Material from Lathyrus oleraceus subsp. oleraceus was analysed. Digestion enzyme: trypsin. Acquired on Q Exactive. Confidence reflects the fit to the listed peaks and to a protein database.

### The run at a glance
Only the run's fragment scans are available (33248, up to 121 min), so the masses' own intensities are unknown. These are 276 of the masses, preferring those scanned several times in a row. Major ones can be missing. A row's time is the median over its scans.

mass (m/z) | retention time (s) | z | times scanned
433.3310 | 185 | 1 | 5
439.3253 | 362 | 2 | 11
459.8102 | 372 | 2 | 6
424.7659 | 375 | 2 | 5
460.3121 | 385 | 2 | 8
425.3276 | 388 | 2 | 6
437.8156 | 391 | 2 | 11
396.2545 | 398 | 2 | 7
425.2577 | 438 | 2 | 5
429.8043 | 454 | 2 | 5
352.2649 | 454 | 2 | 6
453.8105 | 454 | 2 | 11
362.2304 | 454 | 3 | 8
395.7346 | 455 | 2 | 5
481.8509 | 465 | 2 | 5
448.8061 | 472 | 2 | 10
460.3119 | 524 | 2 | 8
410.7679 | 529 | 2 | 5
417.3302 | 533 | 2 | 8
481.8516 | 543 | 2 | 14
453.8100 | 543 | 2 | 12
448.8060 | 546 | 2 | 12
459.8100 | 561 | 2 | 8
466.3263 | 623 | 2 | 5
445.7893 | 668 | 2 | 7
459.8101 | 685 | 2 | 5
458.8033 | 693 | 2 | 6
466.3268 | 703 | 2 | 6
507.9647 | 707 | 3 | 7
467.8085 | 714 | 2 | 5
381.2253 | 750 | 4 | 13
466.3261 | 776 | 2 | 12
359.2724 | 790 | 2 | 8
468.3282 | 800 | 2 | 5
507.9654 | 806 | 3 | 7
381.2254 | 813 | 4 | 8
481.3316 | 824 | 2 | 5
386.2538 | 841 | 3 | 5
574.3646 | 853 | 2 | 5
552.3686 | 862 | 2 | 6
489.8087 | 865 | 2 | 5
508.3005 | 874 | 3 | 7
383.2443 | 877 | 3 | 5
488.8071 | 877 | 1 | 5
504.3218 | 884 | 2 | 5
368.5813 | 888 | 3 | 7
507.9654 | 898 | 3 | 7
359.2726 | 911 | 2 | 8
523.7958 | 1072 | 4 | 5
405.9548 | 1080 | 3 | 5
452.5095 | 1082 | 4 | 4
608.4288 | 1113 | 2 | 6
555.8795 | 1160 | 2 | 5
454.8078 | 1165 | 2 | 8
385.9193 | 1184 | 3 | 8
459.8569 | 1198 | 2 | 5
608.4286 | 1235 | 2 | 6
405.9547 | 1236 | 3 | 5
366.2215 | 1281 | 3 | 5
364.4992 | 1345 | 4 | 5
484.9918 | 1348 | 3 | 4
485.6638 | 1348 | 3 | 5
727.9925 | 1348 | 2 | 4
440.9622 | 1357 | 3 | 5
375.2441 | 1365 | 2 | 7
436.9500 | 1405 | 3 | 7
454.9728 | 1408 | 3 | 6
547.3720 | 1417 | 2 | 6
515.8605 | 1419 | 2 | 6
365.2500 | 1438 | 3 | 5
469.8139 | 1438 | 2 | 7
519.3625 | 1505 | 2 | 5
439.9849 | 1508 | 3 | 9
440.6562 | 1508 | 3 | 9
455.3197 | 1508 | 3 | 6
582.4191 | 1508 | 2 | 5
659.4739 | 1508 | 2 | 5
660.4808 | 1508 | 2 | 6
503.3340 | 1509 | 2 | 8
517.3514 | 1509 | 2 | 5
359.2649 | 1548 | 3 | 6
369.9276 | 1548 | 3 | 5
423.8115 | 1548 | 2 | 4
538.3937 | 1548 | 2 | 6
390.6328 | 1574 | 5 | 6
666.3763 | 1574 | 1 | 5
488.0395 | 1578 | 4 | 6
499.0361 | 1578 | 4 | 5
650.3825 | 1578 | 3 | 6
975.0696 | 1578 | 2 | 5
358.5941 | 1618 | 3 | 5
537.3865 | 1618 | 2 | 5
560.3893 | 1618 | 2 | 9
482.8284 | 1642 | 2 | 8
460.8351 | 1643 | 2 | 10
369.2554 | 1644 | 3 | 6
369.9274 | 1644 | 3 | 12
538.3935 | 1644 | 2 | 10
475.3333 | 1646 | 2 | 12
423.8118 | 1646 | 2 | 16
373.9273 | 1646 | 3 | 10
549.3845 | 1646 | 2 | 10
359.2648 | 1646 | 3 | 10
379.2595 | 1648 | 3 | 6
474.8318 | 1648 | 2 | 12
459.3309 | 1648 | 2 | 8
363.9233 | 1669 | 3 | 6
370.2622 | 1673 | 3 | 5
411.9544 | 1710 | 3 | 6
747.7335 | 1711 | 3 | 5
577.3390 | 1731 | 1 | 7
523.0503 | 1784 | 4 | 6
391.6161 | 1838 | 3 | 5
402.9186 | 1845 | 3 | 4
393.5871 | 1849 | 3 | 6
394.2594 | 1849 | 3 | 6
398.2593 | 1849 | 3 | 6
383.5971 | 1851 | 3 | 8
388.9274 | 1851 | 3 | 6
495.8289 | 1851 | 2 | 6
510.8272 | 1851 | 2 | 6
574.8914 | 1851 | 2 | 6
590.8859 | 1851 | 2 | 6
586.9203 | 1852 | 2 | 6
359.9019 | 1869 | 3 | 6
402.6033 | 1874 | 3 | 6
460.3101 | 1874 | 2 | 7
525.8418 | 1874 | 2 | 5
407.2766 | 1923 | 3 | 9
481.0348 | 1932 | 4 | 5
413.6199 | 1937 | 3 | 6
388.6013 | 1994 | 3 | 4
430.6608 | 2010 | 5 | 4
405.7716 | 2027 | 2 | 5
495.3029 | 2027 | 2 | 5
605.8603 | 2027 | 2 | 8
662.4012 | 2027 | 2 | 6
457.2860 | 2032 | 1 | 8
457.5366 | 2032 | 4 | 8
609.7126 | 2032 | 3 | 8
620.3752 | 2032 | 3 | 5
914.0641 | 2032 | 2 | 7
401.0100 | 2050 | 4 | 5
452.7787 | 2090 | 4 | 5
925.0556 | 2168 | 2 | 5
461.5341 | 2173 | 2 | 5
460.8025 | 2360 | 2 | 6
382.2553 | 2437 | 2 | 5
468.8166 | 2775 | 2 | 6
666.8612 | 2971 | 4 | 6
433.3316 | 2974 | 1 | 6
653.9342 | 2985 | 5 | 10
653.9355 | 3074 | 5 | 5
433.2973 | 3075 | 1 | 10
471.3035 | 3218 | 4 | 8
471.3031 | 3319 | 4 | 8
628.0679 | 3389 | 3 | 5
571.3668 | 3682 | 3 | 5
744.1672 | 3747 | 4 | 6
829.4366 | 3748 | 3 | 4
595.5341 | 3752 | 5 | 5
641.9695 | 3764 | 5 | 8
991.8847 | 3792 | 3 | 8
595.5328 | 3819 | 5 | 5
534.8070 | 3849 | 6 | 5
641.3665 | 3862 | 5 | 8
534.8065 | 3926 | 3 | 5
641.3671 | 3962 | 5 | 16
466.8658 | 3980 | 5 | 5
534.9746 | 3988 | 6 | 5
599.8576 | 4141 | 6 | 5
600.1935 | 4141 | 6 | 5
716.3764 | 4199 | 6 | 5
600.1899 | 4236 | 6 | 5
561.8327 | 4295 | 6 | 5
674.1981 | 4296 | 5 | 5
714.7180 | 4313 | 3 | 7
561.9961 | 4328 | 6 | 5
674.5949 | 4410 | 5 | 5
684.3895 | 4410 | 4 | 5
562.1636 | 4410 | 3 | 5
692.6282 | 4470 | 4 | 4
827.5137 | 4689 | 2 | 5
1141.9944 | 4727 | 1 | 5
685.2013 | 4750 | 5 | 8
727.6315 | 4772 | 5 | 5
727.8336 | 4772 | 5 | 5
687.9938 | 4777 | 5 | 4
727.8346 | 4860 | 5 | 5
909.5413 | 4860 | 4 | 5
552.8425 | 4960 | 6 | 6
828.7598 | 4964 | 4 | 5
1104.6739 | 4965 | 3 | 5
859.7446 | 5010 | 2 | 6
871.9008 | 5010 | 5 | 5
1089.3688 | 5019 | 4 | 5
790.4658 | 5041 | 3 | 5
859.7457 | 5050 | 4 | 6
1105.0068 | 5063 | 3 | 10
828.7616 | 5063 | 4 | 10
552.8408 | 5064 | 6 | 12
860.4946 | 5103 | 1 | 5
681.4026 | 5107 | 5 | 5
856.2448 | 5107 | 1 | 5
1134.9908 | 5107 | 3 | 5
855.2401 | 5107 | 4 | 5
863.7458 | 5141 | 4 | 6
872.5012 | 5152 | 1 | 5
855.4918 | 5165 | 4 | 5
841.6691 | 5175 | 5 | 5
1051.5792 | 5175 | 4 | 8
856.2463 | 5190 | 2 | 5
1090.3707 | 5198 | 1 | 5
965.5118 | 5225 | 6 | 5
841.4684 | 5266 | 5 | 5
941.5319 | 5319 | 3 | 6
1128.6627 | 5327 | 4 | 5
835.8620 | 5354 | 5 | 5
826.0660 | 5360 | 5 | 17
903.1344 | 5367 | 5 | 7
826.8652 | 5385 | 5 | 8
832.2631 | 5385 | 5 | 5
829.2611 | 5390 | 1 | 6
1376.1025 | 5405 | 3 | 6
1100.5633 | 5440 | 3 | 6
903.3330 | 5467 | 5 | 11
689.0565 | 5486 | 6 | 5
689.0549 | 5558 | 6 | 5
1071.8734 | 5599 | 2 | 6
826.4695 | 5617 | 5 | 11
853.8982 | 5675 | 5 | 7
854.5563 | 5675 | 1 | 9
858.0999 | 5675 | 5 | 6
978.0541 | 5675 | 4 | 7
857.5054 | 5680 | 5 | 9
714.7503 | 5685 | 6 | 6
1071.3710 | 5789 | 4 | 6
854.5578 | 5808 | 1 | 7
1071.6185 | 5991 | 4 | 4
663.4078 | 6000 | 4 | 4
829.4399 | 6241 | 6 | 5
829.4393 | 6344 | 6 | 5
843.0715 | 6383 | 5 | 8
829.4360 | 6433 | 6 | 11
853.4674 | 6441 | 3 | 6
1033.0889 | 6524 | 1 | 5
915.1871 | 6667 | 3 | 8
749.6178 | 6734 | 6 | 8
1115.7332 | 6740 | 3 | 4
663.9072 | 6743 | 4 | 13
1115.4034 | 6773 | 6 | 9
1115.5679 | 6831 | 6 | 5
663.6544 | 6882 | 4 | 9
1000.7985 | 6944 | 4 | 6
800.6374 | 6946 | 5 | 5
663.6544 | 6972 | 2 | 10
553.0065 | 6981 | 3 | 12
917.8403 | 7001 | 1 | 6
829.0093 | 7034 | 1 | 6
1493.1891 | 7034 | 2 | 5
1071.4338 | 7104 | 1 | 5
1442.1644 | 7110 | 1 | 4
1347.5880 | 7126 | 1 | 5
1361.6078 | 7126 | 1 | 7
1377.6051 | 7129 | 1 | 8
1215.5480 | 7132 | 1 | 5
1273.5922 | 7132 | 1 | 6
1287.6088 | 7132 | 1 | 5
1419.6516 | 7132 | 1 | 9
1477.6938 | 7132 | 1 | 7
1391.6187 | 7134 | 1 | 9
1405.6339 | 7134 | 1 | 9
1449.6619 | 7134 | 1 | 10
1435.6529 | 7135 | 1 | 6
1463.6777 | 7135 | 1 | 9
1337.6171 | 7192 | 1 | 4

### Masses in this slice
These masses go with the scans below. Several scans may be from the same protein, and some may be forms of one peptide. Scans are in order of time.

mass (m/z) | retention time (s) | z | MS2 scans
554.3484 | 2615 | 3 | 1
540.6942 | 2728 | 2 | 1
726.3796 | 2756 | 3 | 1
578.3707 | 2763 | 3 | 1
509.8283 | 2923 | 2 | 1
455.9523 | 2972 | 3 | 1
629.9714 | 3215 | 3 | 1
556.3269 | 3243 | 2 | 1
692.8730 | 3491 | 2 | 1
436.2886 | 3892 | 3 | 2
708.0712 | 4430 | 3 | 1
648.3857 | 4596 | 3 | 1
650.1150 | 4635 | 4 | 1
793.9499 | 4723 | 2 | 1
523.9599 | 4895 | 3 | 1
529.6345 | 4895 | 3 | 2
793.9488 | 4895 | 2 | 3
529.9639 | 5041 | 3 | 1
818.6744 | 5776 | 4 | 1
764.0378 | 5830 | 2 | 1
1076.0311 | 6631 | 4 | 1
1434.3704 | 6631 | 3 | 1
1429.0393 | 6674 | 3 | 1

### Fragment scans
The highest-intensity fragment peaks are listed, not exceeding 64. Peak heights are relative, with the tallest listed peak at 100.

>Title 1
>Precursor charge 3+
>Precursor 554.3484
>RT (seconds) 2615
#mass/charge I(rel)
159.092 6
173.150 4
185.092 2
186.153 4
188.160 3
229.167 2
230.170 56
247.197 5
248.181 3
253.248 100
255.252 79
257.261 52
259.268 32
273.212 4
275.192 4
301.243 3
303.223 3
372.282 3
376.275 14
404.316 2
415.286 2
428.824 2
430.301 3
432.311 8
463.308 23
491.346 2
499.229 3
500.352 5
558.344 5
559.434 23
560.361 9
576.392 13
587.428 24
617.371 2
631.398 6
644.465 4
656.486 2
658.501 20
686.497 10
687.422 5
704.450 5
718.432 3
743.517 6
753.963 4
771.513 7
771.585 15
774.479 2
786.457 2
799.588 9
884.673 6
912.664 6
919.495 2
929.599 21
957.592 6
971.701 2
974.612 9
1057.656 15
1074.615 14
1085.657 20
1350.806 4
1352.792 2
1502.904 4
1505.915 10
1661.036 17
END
Top hit: [+229.1629]-K[+229.1629]PSWQISK[+229.1629]
Reliability: 0.99
Lower-ranked matches: none found
What each peak is: 159.092 -> imm W; 230.170 -> cleaved tag; 376.275 -> y1; 463.308 -> y2; 499.229 -> internal PSWQ; 559.434 -> a1; 576.392 -> y3; 587.428 -> b1; 656.486 -> a2; 687.422 -> y4-NH3; 704.450 -> y4; 743.517 -> a3; 771.513 -> b3; 929.599 -> a4; 957.592 -> b4; 1057.656 -> a5; 1074.615 -> y7; 1085.657 -> b5; 1661.036 -> prec

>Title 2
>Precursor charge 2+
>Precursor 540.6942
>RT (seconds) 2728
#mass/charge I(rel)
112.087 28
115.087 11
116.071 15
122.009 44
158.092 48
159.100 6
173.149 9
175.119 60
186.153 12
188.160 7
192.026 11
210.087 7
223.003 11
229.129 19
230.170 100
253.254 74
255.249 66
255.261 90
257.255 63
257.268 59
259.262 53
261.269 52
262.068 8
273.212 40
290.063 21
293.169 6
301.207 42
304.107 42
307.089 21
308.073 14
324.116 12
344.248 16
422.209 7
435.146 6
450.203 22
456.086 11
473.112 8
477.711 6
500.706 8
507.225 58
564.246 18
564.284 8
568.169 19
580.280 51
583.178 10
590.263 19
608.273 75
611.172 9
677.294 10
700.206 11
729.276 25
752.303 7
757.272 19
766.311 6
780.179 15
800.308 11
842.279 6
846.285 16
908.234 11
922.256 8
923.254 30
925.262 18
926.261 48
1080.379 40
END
Top hit: [+229.1629]-AC[+45.9877]GTC[+45.9877]C[+45.9877]R
Reliability: 0.90
Lower-ranked matches: none found
What each peak is: 112.087 -> imm R-NH3; 158.092 -> y1-NH3; 175.119 -> y1; 230.170 -> cleaved tag; 273.212 -> a1; 290.063 -> internal C[+45.9877]GT-H2O; 301.207 -> b1; 307.089 -> y2-NH3; 308.073 -> internal C[+45.9877]GT; 324.116 -> y2; 422.209 -> a2; 450.203 -> b2; 456.086 -> y3-NH3; 473.112 -> y3; 507.225 -> b3; 580.280 -> a4; 590.263 -> b4-H2O; 608.273 -> b4; 729.276 -> a5; 757.272 -> b5; 780.179 -> y6; 1080.379 -> prec

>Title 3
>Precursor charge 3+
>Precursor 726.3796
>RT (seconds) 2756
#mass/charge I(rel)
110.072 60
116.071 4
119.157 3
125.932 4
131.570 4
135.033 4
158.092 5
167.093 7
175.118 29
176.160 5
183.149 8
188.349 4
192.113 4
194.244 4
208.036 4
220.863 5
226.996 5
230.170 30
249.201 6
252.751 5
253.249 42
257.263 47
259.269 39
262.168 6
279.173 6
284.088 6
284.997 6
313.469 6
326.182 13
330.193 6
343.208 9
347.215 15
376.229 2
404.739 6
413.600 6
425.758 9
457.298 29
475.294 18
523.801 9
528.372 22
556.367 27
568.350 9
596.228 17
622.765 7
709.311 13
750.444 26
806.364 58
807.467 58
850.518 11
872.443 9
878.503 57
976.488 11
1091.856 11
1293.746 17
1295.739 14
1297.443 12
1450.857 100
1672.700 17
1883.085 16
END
Top hit: [+229.1629]-INVHGGAVSLGHPLGC[+45.9877]SGAR
Reliability: 0.90
Lower-ranked matches: none found
What each peak is: 110.072 -> imm H; 158.092 -> y1-NH3; 175.118 -> y1; 230.170 -> cleaved tag; 347.215 -> b4++; 457.298 -> b2; 523.801 -> b9-H2O++; 528.372 -> a3; 556.367 -> b3; 596.228 -> y6; 709.311 -> y7; 750.444 -> b5; 806.364 -> y8; 807.467 -> b6; 878.503 -> b7

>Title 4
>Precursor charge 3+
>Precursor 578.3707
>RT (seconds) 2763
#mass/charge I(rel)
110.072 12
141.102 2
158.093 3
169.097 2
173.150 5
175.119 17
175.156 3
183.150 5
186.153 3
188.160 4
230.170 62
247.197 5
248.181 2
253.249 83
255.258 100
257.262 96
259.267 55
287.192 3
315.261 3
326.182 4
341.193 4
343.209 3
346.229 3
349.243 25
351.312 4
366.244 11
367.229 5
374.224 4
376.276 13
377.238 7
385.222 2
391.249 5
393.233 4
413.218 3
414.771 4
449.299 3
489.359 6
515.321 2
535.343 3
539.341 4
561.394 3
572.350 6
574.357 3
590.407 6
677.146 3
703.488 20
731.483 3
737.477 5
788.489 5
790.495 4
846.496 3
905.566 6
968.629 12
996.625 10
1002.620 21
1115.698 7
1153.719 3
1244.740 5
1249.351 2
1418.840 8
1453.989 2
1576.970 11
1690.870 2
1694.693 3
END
Top hit: [+229.1629]-GSK[+229.1629]PPAFTLK[+229.1629]
Reliability: 0.99
Lower-ranked matches: none found
What each peak is: 230.170 -> cleaved tag; 287.192 -> b1; 346.229 -> a2; 366.244 -> b3++; 374.224 -> b2; 376.276 -> y1; 414.771 -> b4++; 489.359 -> y2; 572.350 -> b7++; 590.407 -> y3; 703.488 -> a3; 731.483 -> b3; 737.477 -> y4; 790.495 -> y5-H2O; 905.566 -> y6; 968.629 -> a6; 996.625 -> b6; 1002.620 -> y7; 1244.740 -> b8

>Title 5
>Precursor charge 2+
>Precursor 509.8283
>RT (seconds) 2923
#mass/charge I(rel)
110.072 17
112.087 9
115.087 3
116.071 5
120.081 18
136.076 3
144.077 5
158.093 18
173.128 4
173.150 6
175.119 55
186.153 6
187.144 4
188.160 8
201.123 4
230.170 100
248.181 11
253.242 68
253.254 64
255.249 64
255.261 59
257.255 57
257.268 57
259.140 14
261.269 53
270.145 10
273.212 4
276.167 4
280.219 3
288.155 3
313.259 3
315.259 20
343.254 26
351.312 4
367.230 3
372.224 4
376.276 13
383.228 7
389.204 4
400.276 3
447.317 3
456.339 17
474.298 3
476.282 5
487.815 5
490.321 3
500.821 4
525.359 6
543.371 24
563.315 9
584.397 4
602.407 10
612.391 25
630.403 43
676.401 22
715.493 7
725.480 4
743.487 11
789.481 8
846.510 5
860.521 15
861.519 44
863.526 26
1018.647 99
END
Top hit: [+229.1629]-ILSSLTR
Reliability: 0.85
Lower-ranked matches: anything else, probability 0.15
What each peak is: 112.087 -> imm R-NH3; 158.093 -> y1-NH3; 175.119 -> y1; 230.170 -> cleaved tag; 259.140 -> y2-NH3; 270.145 -> internal LSS-H2O; 276.167 -> y2; 288.155 -> internal LSS; 315.259 -> a1; 343.254 -> b1; 372.224 -> y3-NH3; 389.204 -> internal SSLT; 456.339 -> b2; 476.282 -> y4; 500.821 -> prec-H2O++; 525.359 -> b3-H2O; 543.371 -> b3; 563.315 -> y5; 602.407 -> a4; 612.391 -> b4-H2O; 630.403 -> b4; 676.401 -> y6; 715.493 -> a5; 725.480 -> b5-H2O; 743.487 -> b5; 1018.647 -> prec

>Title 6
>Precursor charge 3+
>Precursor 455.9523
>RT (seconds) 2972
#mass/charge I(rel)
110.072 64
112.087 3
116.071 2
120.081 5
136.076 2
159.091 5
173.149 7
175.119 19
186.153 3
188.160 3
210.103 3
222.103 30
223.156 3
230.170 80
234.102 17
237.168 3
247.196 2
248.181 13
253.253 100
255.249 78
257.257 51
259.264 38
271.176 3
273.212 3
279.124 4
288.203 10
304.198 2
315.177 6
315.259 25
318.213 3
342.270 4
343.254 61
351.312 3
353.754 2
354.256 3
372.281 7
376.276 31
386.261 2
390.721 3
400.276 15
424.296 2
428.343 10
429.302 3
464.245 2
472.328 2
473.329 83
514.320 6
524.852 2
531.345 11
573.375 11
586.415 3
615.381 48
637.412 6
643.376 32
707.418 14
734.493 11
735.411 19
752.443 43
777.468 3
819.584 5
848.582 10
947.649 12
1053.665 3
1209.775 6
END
Top hit: [+229.1629]-GLGWHLPK[+229.1629]
Reliability: 0.55
Lower-ranked matches: anything else, probability 0.45
What each peak is: 110.072 -> imm H; 159.091 -> imm W; 230.170 -> cleaved tag; 237.168 -> y2++; 372.281 -> a2; 376.276 -> y1; 390.721 -> b5++; 400.276 -> b2; 429.302 -> a3; 473.329 -> y2; 586.415 -> y3; 615.381 -> a4; 643.376 -> b4

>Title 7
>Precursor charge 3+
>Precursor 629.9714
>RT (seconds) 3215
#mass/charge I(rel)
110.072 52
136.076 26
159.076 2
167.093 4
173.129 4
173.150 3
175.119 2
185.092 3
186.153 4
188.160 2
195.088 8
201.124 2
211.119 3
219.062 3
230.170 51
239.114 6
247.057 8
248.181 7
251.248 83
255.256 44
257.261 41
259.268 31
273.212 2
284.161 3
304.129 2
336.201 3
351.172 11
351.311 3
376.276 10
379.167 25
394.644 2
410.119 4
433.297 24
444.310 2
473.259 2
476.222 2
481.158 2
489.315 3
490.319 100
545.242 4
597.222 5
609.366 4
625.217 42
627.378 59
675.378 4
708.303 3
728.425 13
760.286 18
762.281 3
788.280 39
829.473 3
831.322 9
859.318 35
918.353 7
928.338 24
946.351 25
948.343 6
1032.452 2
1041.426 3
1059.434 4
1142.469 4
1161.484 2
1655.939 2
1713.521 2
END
Top hit: [+229.1629]-C[+45.9877]PC[+45.9877]YASLTTHGGK[+229.1629]
Reliability: 0.90
Lower-ranked matches: none found
What each peak is: 110.072 -> imm H; 136.076 -> imm Y; 159.076 -> internal AS; 167.093 -> internal HG-CO; 173.129 -> internal SL-CO; 195.088 -> internal HG; 201.124 -> internal SL; 211.119 -> internal TH-CO; 219.062 -> internal PC[+45.9877]-CO; 230.170 -> cleaved tag; 239.114 -> internal TH; 247.057 -> internal PC[+45.9877]; 351.172 -> a1; 376.276 -> y1; 379.167 -> b1; 410.119 -> internal PC[+45.9877]Y; 433.297 -> y2; 476.222 -> b2; 481.158 -> internal PC[+45.9877]YA; 490.319 -> y3; 597.222 -> a3; 609.366 -> y4-H2O; 625.217 -> b3; 627.378 -> y4; 728.425 -> y5; 760.286 -> a4; 788.280 -> b4; 829.473 -> y6; 831.322 -> a5; 859.318 -> b5; 918.353 -> a6; 928.338 -> b6-H2O; 946.351 -> b6; 1041.426 -> b7-H2O; 1059.434 -> b7; 1142.469 -> b8-H2O

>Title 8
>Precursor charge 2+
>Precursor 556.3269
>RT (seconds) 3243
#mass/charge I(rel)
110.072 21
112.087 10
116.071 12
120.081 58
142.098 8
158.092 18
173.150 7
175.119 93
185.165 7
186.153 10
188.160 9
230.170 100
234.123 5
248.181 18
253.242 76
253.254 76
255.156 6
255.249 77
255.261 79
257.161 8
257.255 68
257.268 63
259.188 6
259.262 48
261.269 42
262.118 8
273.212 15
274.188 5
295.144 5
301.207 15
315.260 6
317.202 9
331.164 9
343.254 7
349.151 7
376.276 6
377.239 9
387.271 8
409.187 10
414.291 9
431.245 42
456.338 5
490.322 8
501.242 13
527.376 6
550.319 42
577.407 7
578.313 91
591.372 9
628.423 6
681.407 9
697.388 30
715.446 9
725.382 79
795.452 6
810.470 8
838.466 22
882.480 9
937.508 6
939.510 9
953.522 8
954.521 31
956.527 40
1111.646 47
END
Top hit: [+229.1629]-SNFFLVR
Reliability: 0.98
Lower-ranked matches: none found
What each peak is: 112.087 -> imm R-NH3; 120.081 -> imm F; 158.092 -> y1-NH3; 175.119 -> y1; 230.170 -> cleaved tag; 257.161 -> y2-NH3; 274.188 -> y2; 317.202 -> b1; 387.271 -> y3; 409.187 -> internal NFF; 431.245 -> b2; 550.319 -> a3; 578.313 -> b3; 681.407 -> y5; 697.388 -> a4; 725.382 -> b4; 795.452 -> y6; 810.470 -> a5; 838.466 -> b5; 1111.646 -> prec

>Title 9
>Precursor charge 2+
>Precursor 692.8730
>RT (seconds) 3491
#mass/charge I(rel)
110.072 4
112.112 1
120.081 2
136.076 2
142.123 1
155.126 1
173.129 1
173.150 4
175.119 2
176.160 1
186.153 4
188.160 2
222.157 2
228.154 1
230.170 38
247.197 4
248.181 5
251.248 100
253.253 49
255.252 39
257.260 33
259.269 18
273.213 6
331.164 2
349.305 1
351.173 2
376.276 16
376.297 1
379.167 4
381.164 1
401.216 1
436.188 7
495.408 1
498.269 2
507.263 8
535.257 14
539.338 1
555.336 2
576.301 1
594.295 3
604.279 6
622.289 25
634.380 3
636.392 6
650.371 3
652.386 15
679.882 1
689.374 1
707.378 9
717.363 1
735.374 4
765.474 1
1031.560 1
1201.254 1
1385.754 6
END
Top hit: unassigned

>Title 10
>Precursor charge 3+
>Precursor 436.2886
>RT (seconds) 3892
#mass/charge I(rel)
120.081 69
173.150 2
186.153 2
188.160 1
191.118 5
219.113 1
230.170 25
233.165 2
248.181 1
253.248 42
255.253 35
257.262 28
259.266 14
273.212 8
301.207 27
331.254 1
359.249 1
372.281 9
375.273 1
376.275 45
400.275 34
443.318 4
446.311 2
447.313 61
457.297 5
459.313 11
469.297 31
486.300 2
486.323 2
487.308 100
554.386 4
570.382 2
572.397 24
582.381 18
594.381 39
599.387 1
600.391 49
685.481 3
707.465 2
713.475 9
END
Top hit: [+229.1629]-AVSLIFAK[+229.1629]
Reliability: 0.99
Lower-ranked matches: none found
What each peak is: 120.081 -> imm F; 191.118 -> internal FA-CO; 219.113 -> internal FA; 230.170 -> cleaved tag; 273.212 -> a1; 301.207 -> b1; 359.249 -> y1-NH3; 372.281 -> a2; 376.275 -> y1; 400.275 -> b2; 447.313 -> y2; 459.313 -> a3; 469.297 -> b3-H2O; 487.308 -> b3; 572.397 -> a4; 582.381 -> b4-H2O; 594.381 -> y3; 600.391 -> b4; 685.481 -> a5; 707.465 -> y4; 713.475 -> b5

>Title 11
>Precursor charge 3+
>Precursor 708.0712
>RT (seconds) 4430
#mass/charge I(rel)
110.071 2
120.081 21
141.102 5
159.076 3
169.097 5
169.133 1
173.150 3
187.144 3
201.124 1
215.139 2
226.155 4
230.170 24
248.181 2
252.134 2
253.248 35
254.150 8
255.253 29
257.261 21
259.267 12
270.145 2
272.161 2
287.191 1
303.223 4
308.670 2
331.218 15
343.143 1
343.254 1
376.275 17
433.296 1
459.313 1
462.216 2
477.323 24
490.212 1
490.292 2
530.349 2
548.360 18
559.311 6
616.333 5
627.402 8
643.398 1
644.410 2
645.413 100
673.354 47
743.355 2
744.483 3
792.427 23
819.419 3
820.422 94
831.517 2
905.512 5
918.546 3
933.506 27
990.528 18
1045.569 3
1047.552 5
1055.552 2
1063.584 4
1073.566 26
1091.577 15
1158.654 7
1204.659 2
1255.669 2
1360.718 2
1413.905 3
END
Top hit: [+229.1629]-TPMGGFLGTLSSVPATK[+229.1629]
Reliability: 0.99
Lower-ranked matches: none found
What each peak is: 120.081 -> imm F; 141.102 -> internal PA-CO; 159.076 -> internal GT; 169.097 -> internal PA; 187.144 -> internal TL-CO; 201.124 -> internal LS; 215.139 -> internal TL; 230.170 -> cleaved tag; 252.134 -> internal PAT-H2O; 254.150 -> internal LGT-H2O; 270.145 -> internal PAT; 272.161 -> internal LGT; 303.223 -> a1; 331.218 -> b1; 343.143 -> internal PMGG; 376.275 -> y1; 459.313 -> y2-H2O; 477.323 -> y2; 490.212 -> internal PMGGF; 530.349 -> y3-H2O; 548.360 -> y3; 559.311 -> b3; 616.333 -> b4; 627.402 -> y4-H2O; 645.413 -> y4; 673.354 -> b5; 744.483 -> y5; 792.427 -> a6; 820.422 -> b6; 831.517 -> y6; 905.512 -> a7; 918.546 -> y7; 933.506 -> b7; 990.528 -> b8; 1063.584 -> a9; 1073.566 -> b9-H2O; 1091.577 -> b9; 1204.659 -> b10; 1360.718 -> b12-H2O

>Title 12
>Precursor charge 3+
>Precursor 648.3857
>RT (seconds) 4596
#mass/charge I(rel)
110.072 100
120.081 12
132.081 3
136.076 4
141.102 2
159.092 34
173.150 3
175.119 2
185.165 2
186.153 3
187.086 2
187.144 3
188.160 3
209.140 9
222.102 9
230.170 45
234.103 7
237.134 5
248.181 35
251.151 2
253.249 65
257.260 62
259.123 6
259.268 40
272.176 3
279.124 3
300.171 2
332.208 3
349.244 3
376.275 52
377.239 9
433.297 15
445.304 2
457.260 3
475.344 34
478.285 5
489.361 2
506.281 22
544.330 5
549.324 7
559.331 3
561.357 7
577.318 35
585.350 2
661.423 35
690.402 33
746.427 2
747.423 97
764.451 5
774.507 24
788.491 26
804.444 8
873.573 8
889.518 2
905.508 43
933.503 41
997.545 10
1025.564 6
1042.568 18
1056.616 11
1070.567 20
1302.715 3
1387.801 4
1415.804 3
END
Top hit: [+229.1629]-FEALGWHVIWVK[+229.1629]
Reliability: 0.99
Lower-ranked matches: none found
What each peak is: 110.072 -> imm H; 120.081 -> imm F; 159.092 -> imm W; 209.140 -> internal HV-CO; 230.170 -> cleaved tag; 237.134 -> internal HV; 272.176 -> internal IW-CO; 300.171 -> internal IW; 349.244 -> a1; 376.275 -> y1; 377.239 -> b1; 475.344 -> y2; 478.285 -> a2; 506.281 -> b2; 549.324 -> a3; 577.318 -> b3; 661.423 -> y3; 690.402 -> b4; 747.423 -> b5; 774.507 -> y4; 873.573 -> y5; 905.508 -> a6; 933.503 -> b6; 1042.568 -> a7; 1070.567 -> b7

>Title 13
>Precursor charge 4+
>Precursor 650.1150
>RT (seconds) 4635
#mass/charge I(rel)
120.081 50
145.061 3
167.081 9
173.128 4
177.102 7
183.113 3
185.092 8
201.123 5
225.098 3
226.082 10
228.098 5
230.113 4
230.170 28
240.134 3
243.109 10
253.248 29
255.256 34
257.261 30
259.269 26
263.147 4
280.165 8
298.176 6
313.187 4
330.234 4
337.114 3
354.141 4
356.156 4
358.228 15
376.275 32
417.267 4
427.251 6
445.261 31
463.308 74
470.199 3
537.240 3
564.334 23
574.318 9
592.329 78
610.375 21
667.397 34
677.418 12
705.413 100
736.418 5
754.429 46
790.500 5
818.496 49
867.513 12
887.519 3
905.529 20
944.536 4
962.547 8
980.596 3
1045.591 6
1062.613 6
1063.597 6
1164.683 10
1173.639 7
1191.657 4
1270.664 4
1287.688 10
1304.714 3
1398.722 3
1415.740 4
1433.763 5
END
Top hit: unknown

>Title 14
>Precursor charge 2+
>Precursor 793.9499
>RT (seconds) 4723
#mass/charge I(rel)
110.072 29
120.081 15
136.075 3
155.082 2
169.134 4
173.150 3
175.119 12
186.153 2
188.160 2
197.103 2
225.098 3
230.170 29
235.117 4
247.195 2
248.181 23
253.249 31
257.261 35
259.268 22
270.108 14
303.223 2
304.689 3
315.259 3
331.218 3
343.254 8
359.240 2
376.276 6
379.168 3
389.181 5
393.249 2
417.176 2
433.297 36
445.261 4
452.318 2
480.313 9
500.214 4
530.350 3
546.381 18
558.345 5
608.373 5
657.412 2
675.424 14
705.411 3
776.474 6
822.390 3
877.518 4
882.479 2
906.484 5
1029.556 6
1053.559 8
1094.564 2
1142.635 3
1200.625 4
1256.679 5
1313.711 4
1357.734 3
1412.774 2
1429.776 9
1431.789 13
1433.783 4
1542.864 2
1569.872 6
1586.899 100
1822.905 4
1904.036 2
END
Compared with scan 8, this peptide measures about 475.25 Da heavier. Recurring here: scan 8's y1. Moved by the same mass: scan 8's b2 to 906.484 (b6 here), b3 to 1053.559 (b7 here), b4 to 1200.625 (b8 here), b5 to 1313.711 (b9 here).
Top hit: [+229.1629]-TNIFSNFFLVR
Reliability: 0.90
Lower-ranked matches: none found
What each peak is: 120.081 -> imm F; 175.119 -> y1; 230.170 -> cleaved tag; 303.223 -> a1; 331.218 -> b1; 445.261 -> b2; 530.350 -> a3; 558.345 -> b3; 705.411 -> b4; 882.479 -> y7; 906.484 -> b6; 1029.556 -> y8; 1053.559 -> b7; 1142.635 -> y9; 1200.625 -> b8; 1256.679 -> y10; 1313.711 -> b9; 1412.774 -> b10; 1586.899 -> prec

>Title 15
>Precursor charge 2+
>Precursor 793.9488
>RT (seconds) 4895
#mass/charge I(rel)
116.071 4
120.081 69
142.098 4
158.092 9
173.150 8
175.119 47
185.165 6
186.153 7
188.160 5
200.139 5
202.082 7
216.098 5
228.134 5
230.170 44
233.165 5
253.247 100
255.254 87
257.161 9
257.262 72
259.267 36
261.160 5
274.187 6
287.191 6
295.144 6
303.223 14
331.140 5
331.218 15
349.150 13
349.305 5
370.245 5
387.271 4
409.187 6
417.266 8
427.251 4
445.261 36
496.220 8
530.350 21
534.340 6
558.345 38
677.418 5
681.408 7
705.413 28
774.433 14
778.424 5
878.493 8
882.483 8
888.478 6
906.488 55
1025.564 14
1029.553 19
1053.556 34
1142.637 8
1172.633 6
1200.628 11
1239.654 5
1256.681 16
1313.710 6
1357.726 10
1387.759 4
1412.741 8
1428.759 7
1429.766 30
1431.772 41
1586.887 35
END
The same precursor as scan 14, but 3 min later. Shared peaks include scan 14's b7, b8, b9, y1, y7, y8, y9 and y10.
Top hit: [+229.1629]-TNIFSNFFLVR
Reliability: 0.99
Lower-ranked matches: none found
What each peak is: 120.081 -> imm F; 158.092 -> y1-NH3; 175.119 -> y1; 200.139 -> internal NI-CO; 202.082 -> internal SN; 228.134 -> internal NI; 230.170 -> cleaved tag; 233.165 -> internal IF-CO; 257.161 -> y2-NH3; 261.160 -> internal IF; 274.187 -> y2; 295.144 -> internal FF; 303.223 -> a1; 331.140 -> internal FSN-H2O; 331.218 -> b1; 349.150 -> internal FSN; 370.245 -> y3-NH3; 387.271 -> y3; 409.187 -> internal NFF; 417.266 -> a2; 427.251 -> b2-H2O; 445.261 -> b2; 496.220 -> internal FSNF; 530.350 -> a3; 534.340 -> y4; 558.345 -> b3; 677.418 -> a4; 681.408 -> y5; 705.413 -> b4; 774.433 -> b5-H2O; 778.424 -> y6-NH3; 878.493 -> a6; 882.483 -> y7; 888.478 -> b6-H2O; 906.488 -> b6; 1025.564 -> a7; 1029.553 -> y8; 1053.556 -> b7; 1142.637 -> y9; 1172.633 -> a8; 1200.628 -> b8; 1239.654 -> y10-NH3; 1256.681 -> y10; 1313.710 -> b9; 1586.887 -> prec

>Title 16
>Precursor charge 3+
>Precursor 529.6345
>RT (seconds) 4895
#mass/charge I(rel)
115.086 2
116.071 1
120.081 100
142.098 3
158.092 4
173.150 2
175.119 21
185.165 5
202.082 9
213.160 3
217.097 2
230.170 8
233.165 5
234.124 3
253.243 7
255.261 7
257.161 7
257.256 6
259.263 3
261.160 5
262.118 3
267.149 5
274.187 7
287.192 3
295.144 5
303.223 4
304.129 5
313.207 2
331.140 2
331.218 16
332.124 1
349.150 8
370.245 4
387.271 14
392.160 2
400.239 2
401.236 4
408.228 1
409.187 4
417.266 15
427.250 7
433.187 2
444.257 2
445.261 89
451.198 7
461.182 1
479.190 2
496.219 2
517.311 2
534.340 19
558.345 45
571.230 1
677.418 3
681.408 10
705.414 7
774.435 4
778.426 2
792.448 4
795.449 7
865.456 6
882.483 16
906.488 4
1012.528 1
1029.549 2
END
The same neutral mass as scan 15, in a different charge state and at about the same time. Shared peaks include that scan's b6, y1, y2, y3, y4, y5, y7 and y8.
Top hit: [+229.1629]-TNIFSNFFLVR
Reliability: 0.99
Lower-ranked matches: none found
What each peak is: 120.081 -> imm F; 158.092 -> y1-NH3; 175.119 -> y1; 185.165 -> internal LV-CO; 202.082 -> internal SN; 213.160 -> internal LV; 230.170 -> cleaved tag; 233.165 -> internal IF-CO; 234.124 -> internal NF-CO; 257.161 -> y2-NH3; 261.160 -> internal IF; 262.118 -> internal NF; 267.149 -> internal FF-CO; 274.187 -> y2; 295.144 -> internal FF; 303.223 -> a1; 331.140 -> internal FSN-H2O; 331.218 -> b1; 349.150 -> internal FSN; 370.245 -> y3-NH3; 387.271 -> y3; 408.228 -> internal FFL; 409.187 -> internal NFF; 417.266 -> a2; 427.250 -> b2-H2O; 445.261 -> b2; 496.219 -> internal FSNF; 517.311 -> y4-NH3; 534.340 -> y4; 558.345 -> b3; 677.418 -> a4; 681.408 -> y5; 705.414 -> b4; 774.435 -> b5-H2O; 778.426 -> y6-NH3; 792.448 -> b5; 795.449 -> y6; 865.456 -> y7-NH3; 882.483 -> y7; 906.488 -> b6; 1012.528 -> y8-NH3; 1029.549 -> y8

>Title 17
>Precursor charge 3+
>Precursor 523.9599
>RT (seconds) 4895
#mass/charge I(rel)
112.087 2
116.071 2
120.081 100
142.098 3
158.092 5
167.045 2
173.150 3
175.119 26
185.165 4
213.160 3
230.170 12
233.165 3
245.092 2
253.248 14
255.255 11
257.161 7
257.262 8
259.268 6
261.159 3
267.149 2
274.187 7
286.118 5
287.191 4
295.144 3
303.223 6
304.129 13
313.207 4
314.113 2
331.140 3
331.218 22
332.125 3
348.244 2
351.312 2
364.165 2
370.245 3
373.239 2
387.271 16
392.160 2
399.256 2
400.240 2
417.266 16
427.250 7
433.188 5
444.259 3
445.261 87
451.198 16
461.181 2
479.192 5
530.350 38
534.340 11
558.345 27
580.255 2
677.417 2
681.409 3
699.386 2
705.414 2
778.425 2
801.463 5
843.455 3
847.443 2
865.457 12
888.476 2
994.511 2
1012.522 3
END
Against scan 16, this peptide measures about 17.02 Da lighter. Shared peaks include scan 16's b2, b3, b4, y1, y2, y3, y4 and y5. Shifted by that mass: scan 16's y6 to 778.425, y7 to 865.457, y8 to 1012.522.
Top hit: [+229.1629]-TNIFSN[-17.0265]FFLVR
Reliability: 0.70
Lower-ranked matches: anything else, probability 0.30
What each peak is: 112.087 -> imm R-NH3; 120.081 -> imm F; 158.092 -> y1-NH3; 175.119 -> y1; 185.165 -> internal LV-CO; 213.160 -> internal LV; 230.170 -> cleaved tag; 233.165 -> internal IF-CO; 245.092 -> internal N[-17.0265]F; 257.161 -> y2-NH3; 261.159 -> internal IF; 267.149 -> internal FF-CO; 274.187 -> y2; 295.144 -> internal FF; 303.223 -> a1; 314.113 -> internal FSN[-17.0265]-H2O; 331.218 -> b1; 332.125 -> internal FSN[-17.0265]; 370.245 -> y3-NH3; 387.271 -> y3; 392.160 -> internal N[-17.0265]FF; 417.266 -> a2; 427.250 -> b2-H2O; 445.261 -> b2; 479.192 -> internal FSN[-17.0265]F; 530.350 -> a3; 534.340 -> y4; 558.345 -> b3; 677.417 -> a4; 681.409 -> y5; 705.414 -> b4; 778.425 -> y6; 847.443 -> y7-H2O; 865.457 -> y7; 994.511 -> y8-H2O; 1012.522 -> y8

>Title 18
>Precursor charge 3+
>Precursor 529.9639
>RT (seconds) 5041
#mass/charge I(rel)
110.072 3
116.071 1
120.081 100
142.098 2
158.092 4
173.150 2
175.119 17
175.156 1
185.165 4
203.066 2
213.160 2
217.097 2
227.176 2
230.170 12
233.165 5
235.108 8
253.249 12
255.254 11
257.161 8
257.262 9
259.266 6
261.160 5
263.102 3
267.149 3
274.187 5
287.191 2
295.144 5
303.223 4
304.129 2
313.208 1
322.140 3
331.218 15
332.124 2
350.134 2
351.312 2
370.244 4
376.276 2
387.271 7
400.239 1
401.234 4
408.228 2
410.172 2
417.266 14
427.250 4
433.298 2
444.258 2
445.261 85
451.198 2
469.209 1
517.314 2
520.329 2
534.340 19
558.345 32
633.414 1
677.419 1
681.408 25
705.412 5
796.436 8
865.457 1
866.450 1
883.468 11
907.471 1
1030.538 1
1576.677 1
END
Compared with scan 14, the neutral mass is about 0.98 Da heavier. Shared peaks include that scan's b1, b2, b3, b4 and y1. Shifted by that mass: scan 14's b6 to 907.471, y7 to 883.468, y8 to 1030.538.
Top hit: [+229.1629]-TNIFSN[+0.9840]FFLVR
Reliability: 0.99
Lower-ranked matches: none found
What each peak is: 120.081 -> imm F; 158.092 -> y1-NH3; 175.119 -> y1; 185.165 -> internal LV-CO; 203.066 -> internal SN[+0.9840]; 213.160 -> internal LV; 217.097 -> internal FS-H2O; 230.170 -> cleaved tag; 233.165 -> internal IF-CO; 235.108 -> internal FS; 257.161 -> y2-NH3; 261.160 -> internal IF; 263.102 -> internal N[+0.9840]F; 267.149 -> internal FF-CO; 274.187 -> y2; 295.144 -> internal FF; 303.223 -> a1; 331.218 -> b1; 332.124 -> internal FSN[+0.9840]-H2O; 350.134 -> internal FSN[+0.9840]; 370.244 -> y3-NH3; 387.271 -> y3; 408.228 -> internal FFL; 410.172 -> internal N[+0.9840]FF; 417.266 -> a2; 427.250 -> b2-H2O; 445.261 -> b2; 517.314 -> y4-NH3; 534.340 -> y4; 558.345 -> b3; 677.419 -> a4; 681.408 -> y5; 705.412 -> b4; 796.436 -> y6; 865.457 -> y7-H2O; 883.468 -> y7; 907.471 -> b6; 1030.538 -> y8

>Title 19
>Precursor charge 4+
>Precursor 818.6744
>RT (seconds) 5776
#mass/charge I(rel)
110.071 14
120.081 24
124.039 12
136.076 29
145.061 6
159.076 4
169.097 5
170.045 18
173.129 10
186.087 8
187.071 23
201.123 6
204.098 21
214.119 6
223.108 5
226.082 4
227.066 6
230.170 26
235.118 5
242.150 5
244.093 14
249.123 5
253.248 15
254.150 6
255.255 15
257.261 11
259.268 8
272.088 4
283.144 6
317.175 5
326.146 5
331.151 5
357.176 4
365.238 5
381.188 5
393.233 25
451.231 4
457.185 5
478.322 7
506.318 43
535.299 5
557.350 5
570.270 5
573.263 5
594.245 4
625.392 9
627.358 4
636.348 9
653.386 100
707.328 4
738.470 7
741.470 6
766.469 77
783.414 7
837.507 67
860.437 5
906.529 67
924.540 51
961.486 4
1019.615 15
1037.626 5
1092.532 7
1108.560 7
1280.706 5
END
Top hit: [+229.1629]-YLFLASLQDSSYFTGQVLHPNGGMIVNA
Reliability: 0.90
Lower-ranked matches: none found
What each peak is: 110.071 -> imm H; 120.081 -> imm F; 136.076 -> imm Y; 159.076 -> internal AS; 173.129 -> internal SL-CO; 186.087 -> y2-H2O; 187.071 -> y2-NH3; 201.123 -> internal SL; 204.098 -> y2; 214.119 -> internal VN; 230.170 -> cleaved tag; 235.118 -> internal HP; 242.150 -> internal LQ; 244.093 -> internal QD; 249.123 -> internal FT; 326.146 -> internal PNGG; 357.176 -> internal LQD; 365.238 -> a1; 393.233 -> b1; 457.185 -> internal PNGGM; 478.322 -> a2; 506.318 -> b2; 570.270 -> internal PNGGMI; 625.392 -> a3; 653.386 -> b3; 738.470 -> a4; 766.469 -> b4; 837.507 -> b5; 906.529 -> b6-H2O; 924.540 -> b6; 1019.615 -> b7-H2O; 1037.626 -> b7; 1280.706 -> b9

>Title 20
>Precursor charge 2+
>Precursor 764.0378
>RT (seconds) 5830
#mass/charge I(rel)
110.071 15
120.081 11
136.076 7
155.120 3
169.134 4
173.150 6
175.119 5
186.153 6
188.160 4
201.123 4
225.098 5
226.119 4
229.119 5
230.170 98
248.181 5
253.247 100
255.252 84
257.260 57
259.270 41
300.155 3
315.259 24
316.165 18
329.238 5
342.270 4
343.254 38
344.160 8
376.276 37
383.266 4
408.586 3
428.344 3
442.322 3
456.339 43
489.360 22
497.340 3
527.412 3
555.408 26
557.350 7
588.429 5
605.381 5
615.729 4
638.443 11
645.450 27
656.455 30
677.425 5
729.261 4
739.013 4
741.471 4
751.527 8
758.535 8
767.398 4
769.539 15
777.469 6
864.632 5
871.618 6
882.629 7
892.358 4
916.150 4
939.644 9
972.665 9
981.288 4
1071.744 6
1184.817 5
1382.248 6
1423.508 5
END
Top hit: [+229.1629]-ILVTLLGVLK[+229.1629]
Reliability: 0.99
Lower-ranked matches: none found
What each peak is: 230.170 -> cleaved tag; 315.259 -> a1; 343.254 -> b1; 376.276 -> y1; 383.266 -> internal LLGV; 428.344 -> a2; 456.339 -> b2; 489.360 -> y2; 527.412 -> a3; 555.408 -> b3; 588.429 -> y3; 638.443 -> b4-H2O; 645.450 -> y4; 656.455 -> b4; 751.527 -> b5-H2O; 758.535 -> y5; 769.539 -> b5; 871.618 -> y6; 882.629 -> b6; 939.644 -> b7; 972.665 -> y7; 1071.744 -> y8; 1184.817 -> y9

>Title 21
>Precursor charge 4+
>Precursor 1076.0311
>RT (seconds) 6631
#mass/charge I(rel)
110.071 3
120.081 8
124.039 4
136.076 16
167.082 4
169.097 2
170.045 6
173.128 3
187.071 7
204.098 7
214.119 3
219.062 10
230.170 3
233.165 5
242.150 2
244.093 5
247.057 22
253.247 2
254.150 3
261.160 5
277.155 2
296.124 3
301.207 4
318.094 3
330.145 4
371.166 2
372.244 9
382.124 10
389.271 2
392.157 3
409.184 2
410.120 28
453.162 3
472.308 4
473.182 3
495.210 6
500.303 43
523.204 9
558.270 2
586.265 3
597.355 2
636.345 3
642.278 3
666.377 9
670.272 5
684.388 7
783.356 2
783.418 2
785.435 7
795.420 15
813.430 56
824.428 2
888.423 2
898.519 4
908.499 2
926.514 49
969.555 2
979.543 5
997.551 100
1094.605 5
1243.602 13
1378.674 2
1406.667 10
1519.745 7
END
Top hit: [+229.1629]-AAQPSEIAPC[+45.9877]YLFLASLQDSSYFTGQVLHPNGGM[+15.9949]IVNA
Reliability: 0.90
Lower-ranked matches: none found
What each peak is: 110.071 -> imm H; 120.081 -> imm F; 136.076 -> imm Y; 169.097 -> internal AP; 187.071 -> y2-NH3; 204.098 -> y2; 214.119 -> internal VN; 219.062 -> internal PC[+45.9877]-CO; 230.170 -> cleaved tag; 233.165 -> internal LF-CO; 242.150 -> internal LQ; 244.093 -> internal QD; 247.057 -> internal PC[+45.9877]; 261.160 -> internal LF; 277.155 -> internal YL; 301.207 -> b1; 318.094 -> internal APC[+45.9877]; 372.244 -> b2; 410.120 -> internal PC[+45.9877]Y; 453.162 -> internal DSSY; 472.308 -> a3; 473.182 -> internal PNGGM[+15.9949]; 500.303 -> b3; 523.204 -> internal PC[+45.9877]YL; 586.265 -> internal PNGGM[+15.9949]I; 597.355 -> b4; 666.377 -> b5-H2O; 670.272 -> internal PC[+45.9877]YLF; 684.388 -> b5; 783.356 -> internal PC[+45.9877]YLFL; 785.435 -> a6; 795.420 -> b6-H2O; 813.430 -> b6; 824.428 -> y9-CH4SO; 888.423 -> y9; 898.519 -> a7; 908.499 -> b7-H2O; 926.514 -> b7; 969.555 -> a8; 979.543 -> b8-H2O; 997.551 -> b8; 1094.605 -> b9; 1243.602 -> b10; 1378.674 -> a11; 1406.667 -> b11; 1519.745 -> b12

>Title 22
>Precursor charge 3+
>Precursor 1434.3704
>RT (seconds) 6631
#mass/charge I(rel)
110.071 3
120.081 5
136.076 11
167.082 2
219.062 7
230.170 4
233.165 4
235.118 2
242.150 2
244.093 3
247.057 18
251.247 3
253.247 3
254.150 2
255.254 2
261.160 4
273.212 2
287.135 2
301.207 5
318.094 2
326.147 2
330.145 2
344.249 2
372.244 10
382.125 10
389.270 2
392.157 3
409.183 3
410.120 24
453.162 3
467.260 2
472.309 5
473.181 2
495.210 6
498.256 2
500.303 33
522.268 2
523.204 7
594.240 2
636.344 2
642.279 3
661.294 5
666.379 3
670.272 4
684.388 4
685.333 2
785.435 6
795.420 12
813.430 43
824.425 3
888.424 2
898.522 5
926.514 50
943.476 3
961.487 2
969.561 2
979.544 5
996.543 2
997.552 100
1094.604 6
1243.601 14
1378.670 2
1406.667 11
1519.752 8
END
Same neutral mass as scan 21, at another charge and at about the same time. The peaks in common include that scan's b6, b7, b8, b9, b10, b11, b12 and y9.
Top hit: [+229.1629]-AAQPSEIAPC[+45.9877]YLFLASLQDSSYFTGQVLHPNGGM[+15.9949]IVNA
Reliability: 0.90
Lower-ranked matches: none found
What each peak is: 110.071 -> imm H; 120.081 -> imm F; 136.076 -> imm Y; 219.062 -> internal PC[+45.9877]-CO; 230.170 -> cleaved tag; 233.165 -> internal LF-CO; 235.118 -> internal HP; 242.150 -> internal LQ; 244.093 -> internal QD; 247.057 -> internal PC[+45.9877]; 261.160 -> internal LF; 273.212 -> a1; 287.135 -> internal TGQ; 301.207 -> b1; 318.094 -> internal APC[+45.9877]; 326.147 -> internal PNGG; 344.249 -> a2; 372.244 -> b2; 410.120 -> internal PC[+45.9877]Y; 453.162 -> internal DSSY; 472.309 -> a3; 473.181 -> internal PNGGM[+15.9949]; 498.256 -> internal PSEIA; 500.303 -> b3; 523.204 -> internal PC[+45.9877]YL; 666.379 -> b5-H2O; 670.272 -> internal PC[+45.9877]YLF; 684.388 -> b5; 785.435 -> a6; 795.420 -> b6-H2O; 813.430 -> b6; 824.425 -> y9-CH4SO; 888.424 -> y9; 898.522 -> a7; 926.514 -> b7; 961.487 -> y10-CH4SO; 969.561 -> a8; 979.544 -> b8-H2O; 997.552 -> b8; 1094.604 -> b9; 1243.601 -> b10; 1378.670 -> a11; 1406.667 -> b11; 1519.752 -> b12

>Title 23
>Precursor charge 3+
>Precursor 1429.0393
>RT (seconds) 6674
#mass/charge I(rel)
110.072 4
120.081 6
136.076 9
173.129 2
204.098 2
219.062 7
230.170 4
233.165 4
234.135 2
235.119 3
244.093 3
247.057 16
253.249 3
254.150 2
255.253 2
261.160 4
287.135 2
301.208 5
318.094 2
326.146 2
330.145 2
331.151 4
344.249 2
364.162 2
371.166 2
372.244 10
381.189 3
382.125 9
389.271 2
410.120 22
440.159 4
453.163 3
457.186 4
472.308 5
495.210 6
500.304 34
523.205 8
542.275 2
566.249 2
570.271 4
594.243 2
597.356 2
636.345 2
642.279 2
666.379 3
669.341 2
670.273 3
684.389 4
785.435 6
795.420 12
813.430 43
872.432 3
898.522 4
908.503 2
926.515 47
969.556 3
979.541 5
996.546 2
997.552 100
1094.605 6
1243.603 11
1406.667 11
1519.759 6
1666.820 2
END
Against scan 22, this peptide measures about 15.99 Da lighter. The peaks in common include that scan's b5, b6, b7, b8, b9, b10, b11 and b12. Shifted by that mass: that scan's y9 to 872.432.
Top hit: [+229.1629]-AAQPSEIAPC[+45.9877]YLFLASLQDSSYFTGQVLHPNGGMIVNA
Reliability: 0.90
Lower-ranked matches: none found
What each peak is: 110.072 -> imm H; 120.081 -> imm F; 136.076 -> imm Y; 204.098 -> y2; 219.062 -> internal PC[+45.9877]-CO; 230.170 -> cleaved tag; 233.165 -> internal LF-CO; 235.119 -> internal HP; 244.093 -> internal QD; 247.057 -> internal PC[+45.9877]; 261.160 -> internal LF; 287.135 -> internal TGQ; 301.208 -> b1; 318.094 -> internal APC[+45.9877]; 326.146 -> internal PNGG; 344.249 -> a2; 372.244 -> b2; 410.120 -> internal PC[+45.9877]Y; 453.163 -> internal DSSY; 457.186 -> internal PNGGM; 472.308 -> a3; 500.304 -> b3; 523.205 -> internal PC[+45.9877]YL; 570.271 -> internal PNGGMI; 597.356 -> b4; 666.379 -> b5-H2O; 670.273 -> internal PC[+45.9877]YLF; 684.389 -> b5; 785.435 -> a6; 795.420 -> b6-H2O; 813.430 -> b6; 872.432 -> y9; 898.522 -> a7; 908.503 -> b7-H2O; 926.515 -> b7; 969.556 -> a8; 979.541 -> b8-H2O; 997.552 -> b8; 1094.605 -> b9; 1243.603 -> b10; 1406.667 -> b11; 1519.759 -> b12; 1666.820 -> b13

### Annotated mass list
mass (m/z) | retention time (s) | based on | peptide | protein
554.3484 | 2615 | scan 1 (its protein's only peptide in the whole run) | [+229.1629]-K[+229.1629]PSWQISK[+229.1629] | clpP (rests on one peptide)
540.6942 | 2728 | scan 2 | [+229.1629]-AC[+45.9877]GTC[+45.9877]C[+45.9877]R | Gibberellin-regulated protein 1 (A0A9D5A3D2)
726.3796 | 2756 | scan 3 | [+229.1629]-INVHGGAVSLGHPLGC[+45.9877]SGAR | Aspartate transaminase aat1 (A0A9D4Y404)
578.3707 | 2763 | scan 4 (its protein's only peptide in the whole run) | [+229.1629]-GSK[+229.1629]PPAFTLK[+229.1629] | Peroxiredoxin Q, chloroplastic (A0A9D5AKE0) (rests on one peptide)
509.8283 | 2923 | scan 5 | [+229.1629]-ILSSLTR | a variant or close relative of inorganic diphosphatase (A0A9D4YKK0)
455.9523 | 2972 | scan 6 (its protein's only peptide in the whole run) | [+229.1629]-GLGWHLPK[+229.1629] (uncertain) | BOS complex subunit TMEM147 (A0A9D4WPD8), if the peptide is right (rests on one peptide)
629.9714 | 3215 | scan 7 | [+229.1629]-C[+45.9877]PC[+45.9877]YASLTTHGGK[+229.1629] | Gibberellin-regulated protein 1 (A0A9D5A3D2)
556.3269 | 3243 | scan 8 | [+229.1629]-SNFFLVR | NADPH-dependent aldehyde reductase 1 (A0A9D4X4R2)
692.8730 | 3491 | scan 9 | unlabelled | -
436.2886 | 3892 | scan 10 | [+229.1629]-AVSLIFAK[+229.1629] | NADPH-dependent aldehyde reductase 1 (A0A9D4X4R2)
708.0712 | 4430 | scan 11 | [+229.1629]-TPMGGFLGTLSSVPATK[+229.1629] | Aspartate transaminase aat1 (A0A9D4Y404)
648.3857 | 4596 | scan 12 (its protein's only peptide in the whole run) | [+229.1629]-FEALGWHVIWVK[+229.1629] | transketolase (A0A9D4WI64) (rests on one peptide)
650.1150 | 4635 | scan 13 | unlabelled | -
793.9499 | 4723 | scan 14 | [+229.1629]-TNIFSNFFLVR | NADPH-dependent aldehyde reductase 1 (A0A9D4X4R2)
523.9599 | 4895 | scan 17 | [+229.1629]-TNIFSN[-17.0265]FFLVR (uncertain) | NADPH-dependent aldehyde reductase 1 (A0A9D4X4R2), if the peptide is right
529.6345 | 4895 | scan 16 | [+229.1629]-TNIFSNFFLVR | NADPH-dependent aldehyde reductase 1 (A0A9D4X4R2)
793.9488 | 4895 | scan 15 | [+229.1629]-TNIFSNFFLVR | NADPH-dependent aldehyde reductase 1 (A0A9D4X4R2)
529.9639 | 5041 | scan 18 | [+229.1629]-TNIFSN[+0.9840]FFLVR | NADPH-dependent aldehyde reductase 1 (A0A9D4X4R2)
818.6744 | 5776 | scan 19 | [+229.1629]-YLFLASLQDSSYFTGQVLHPNGGMIVNA | NADPH-dependent aldehyde reductase 1 (A0A9D4X4R2)
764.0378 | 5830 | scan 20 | [+229.1629]-ILVTLLGVLK[+229.1629] | Aspartate transaminase aat1 (A0A9D4Y404)
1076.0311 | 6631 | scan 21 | [+229.1629]-AAQPSEIAPC[+45.9877]YLFLASLQDSSYFTGQVLHPNGGM[+15.9949]IVNA | NADPH-dependent aldehyde reductase 1 (A0A9D4X4R2)
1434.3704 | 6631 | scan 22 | [+229.1629]-AAQPSEIAPC[+45.9877]YLFLASLQDSSYFTGQVLHPNGGM[+15.9949]IVNA | NADPH-dependent aldehyde reductase 1 (A0A9D4X4R2)
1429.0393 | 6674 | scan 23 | [+229.1629]-AAQPSEIAPC[+45.9877]YLFLASLQDSSYFTGQVLHPNGGMIVNA | NADPH-dependent aldehyde reductase 1 (A0A9D4X4R2)

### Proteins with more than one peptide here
- Scans 2 and 7: 2 peptides of Gibberellin-regulated protein 1 (KIW84_060089, A0A9D5A3D2). These scans cover residues 62-68 and 84-96 of its 100 residues.
- Scans 3, 11 and 20: 3 peptides of Aspartate transaminase aat1 (KIW84_020062, A0A9D4Y404). These scans cover residues 24-40 and 351-380 of its 406 residues.
- Scans 8, 10, 14, 15, 16, 18, 19, 21, 22 and 23: 5 peptides of NADPH-dependent aldehyde reductase 1 (KIW84_040221, A0A9D4X4R2). These scans cover residues 57-64, 157-167 and 256-293 of its 293 residues. Scan 17 may belong here too.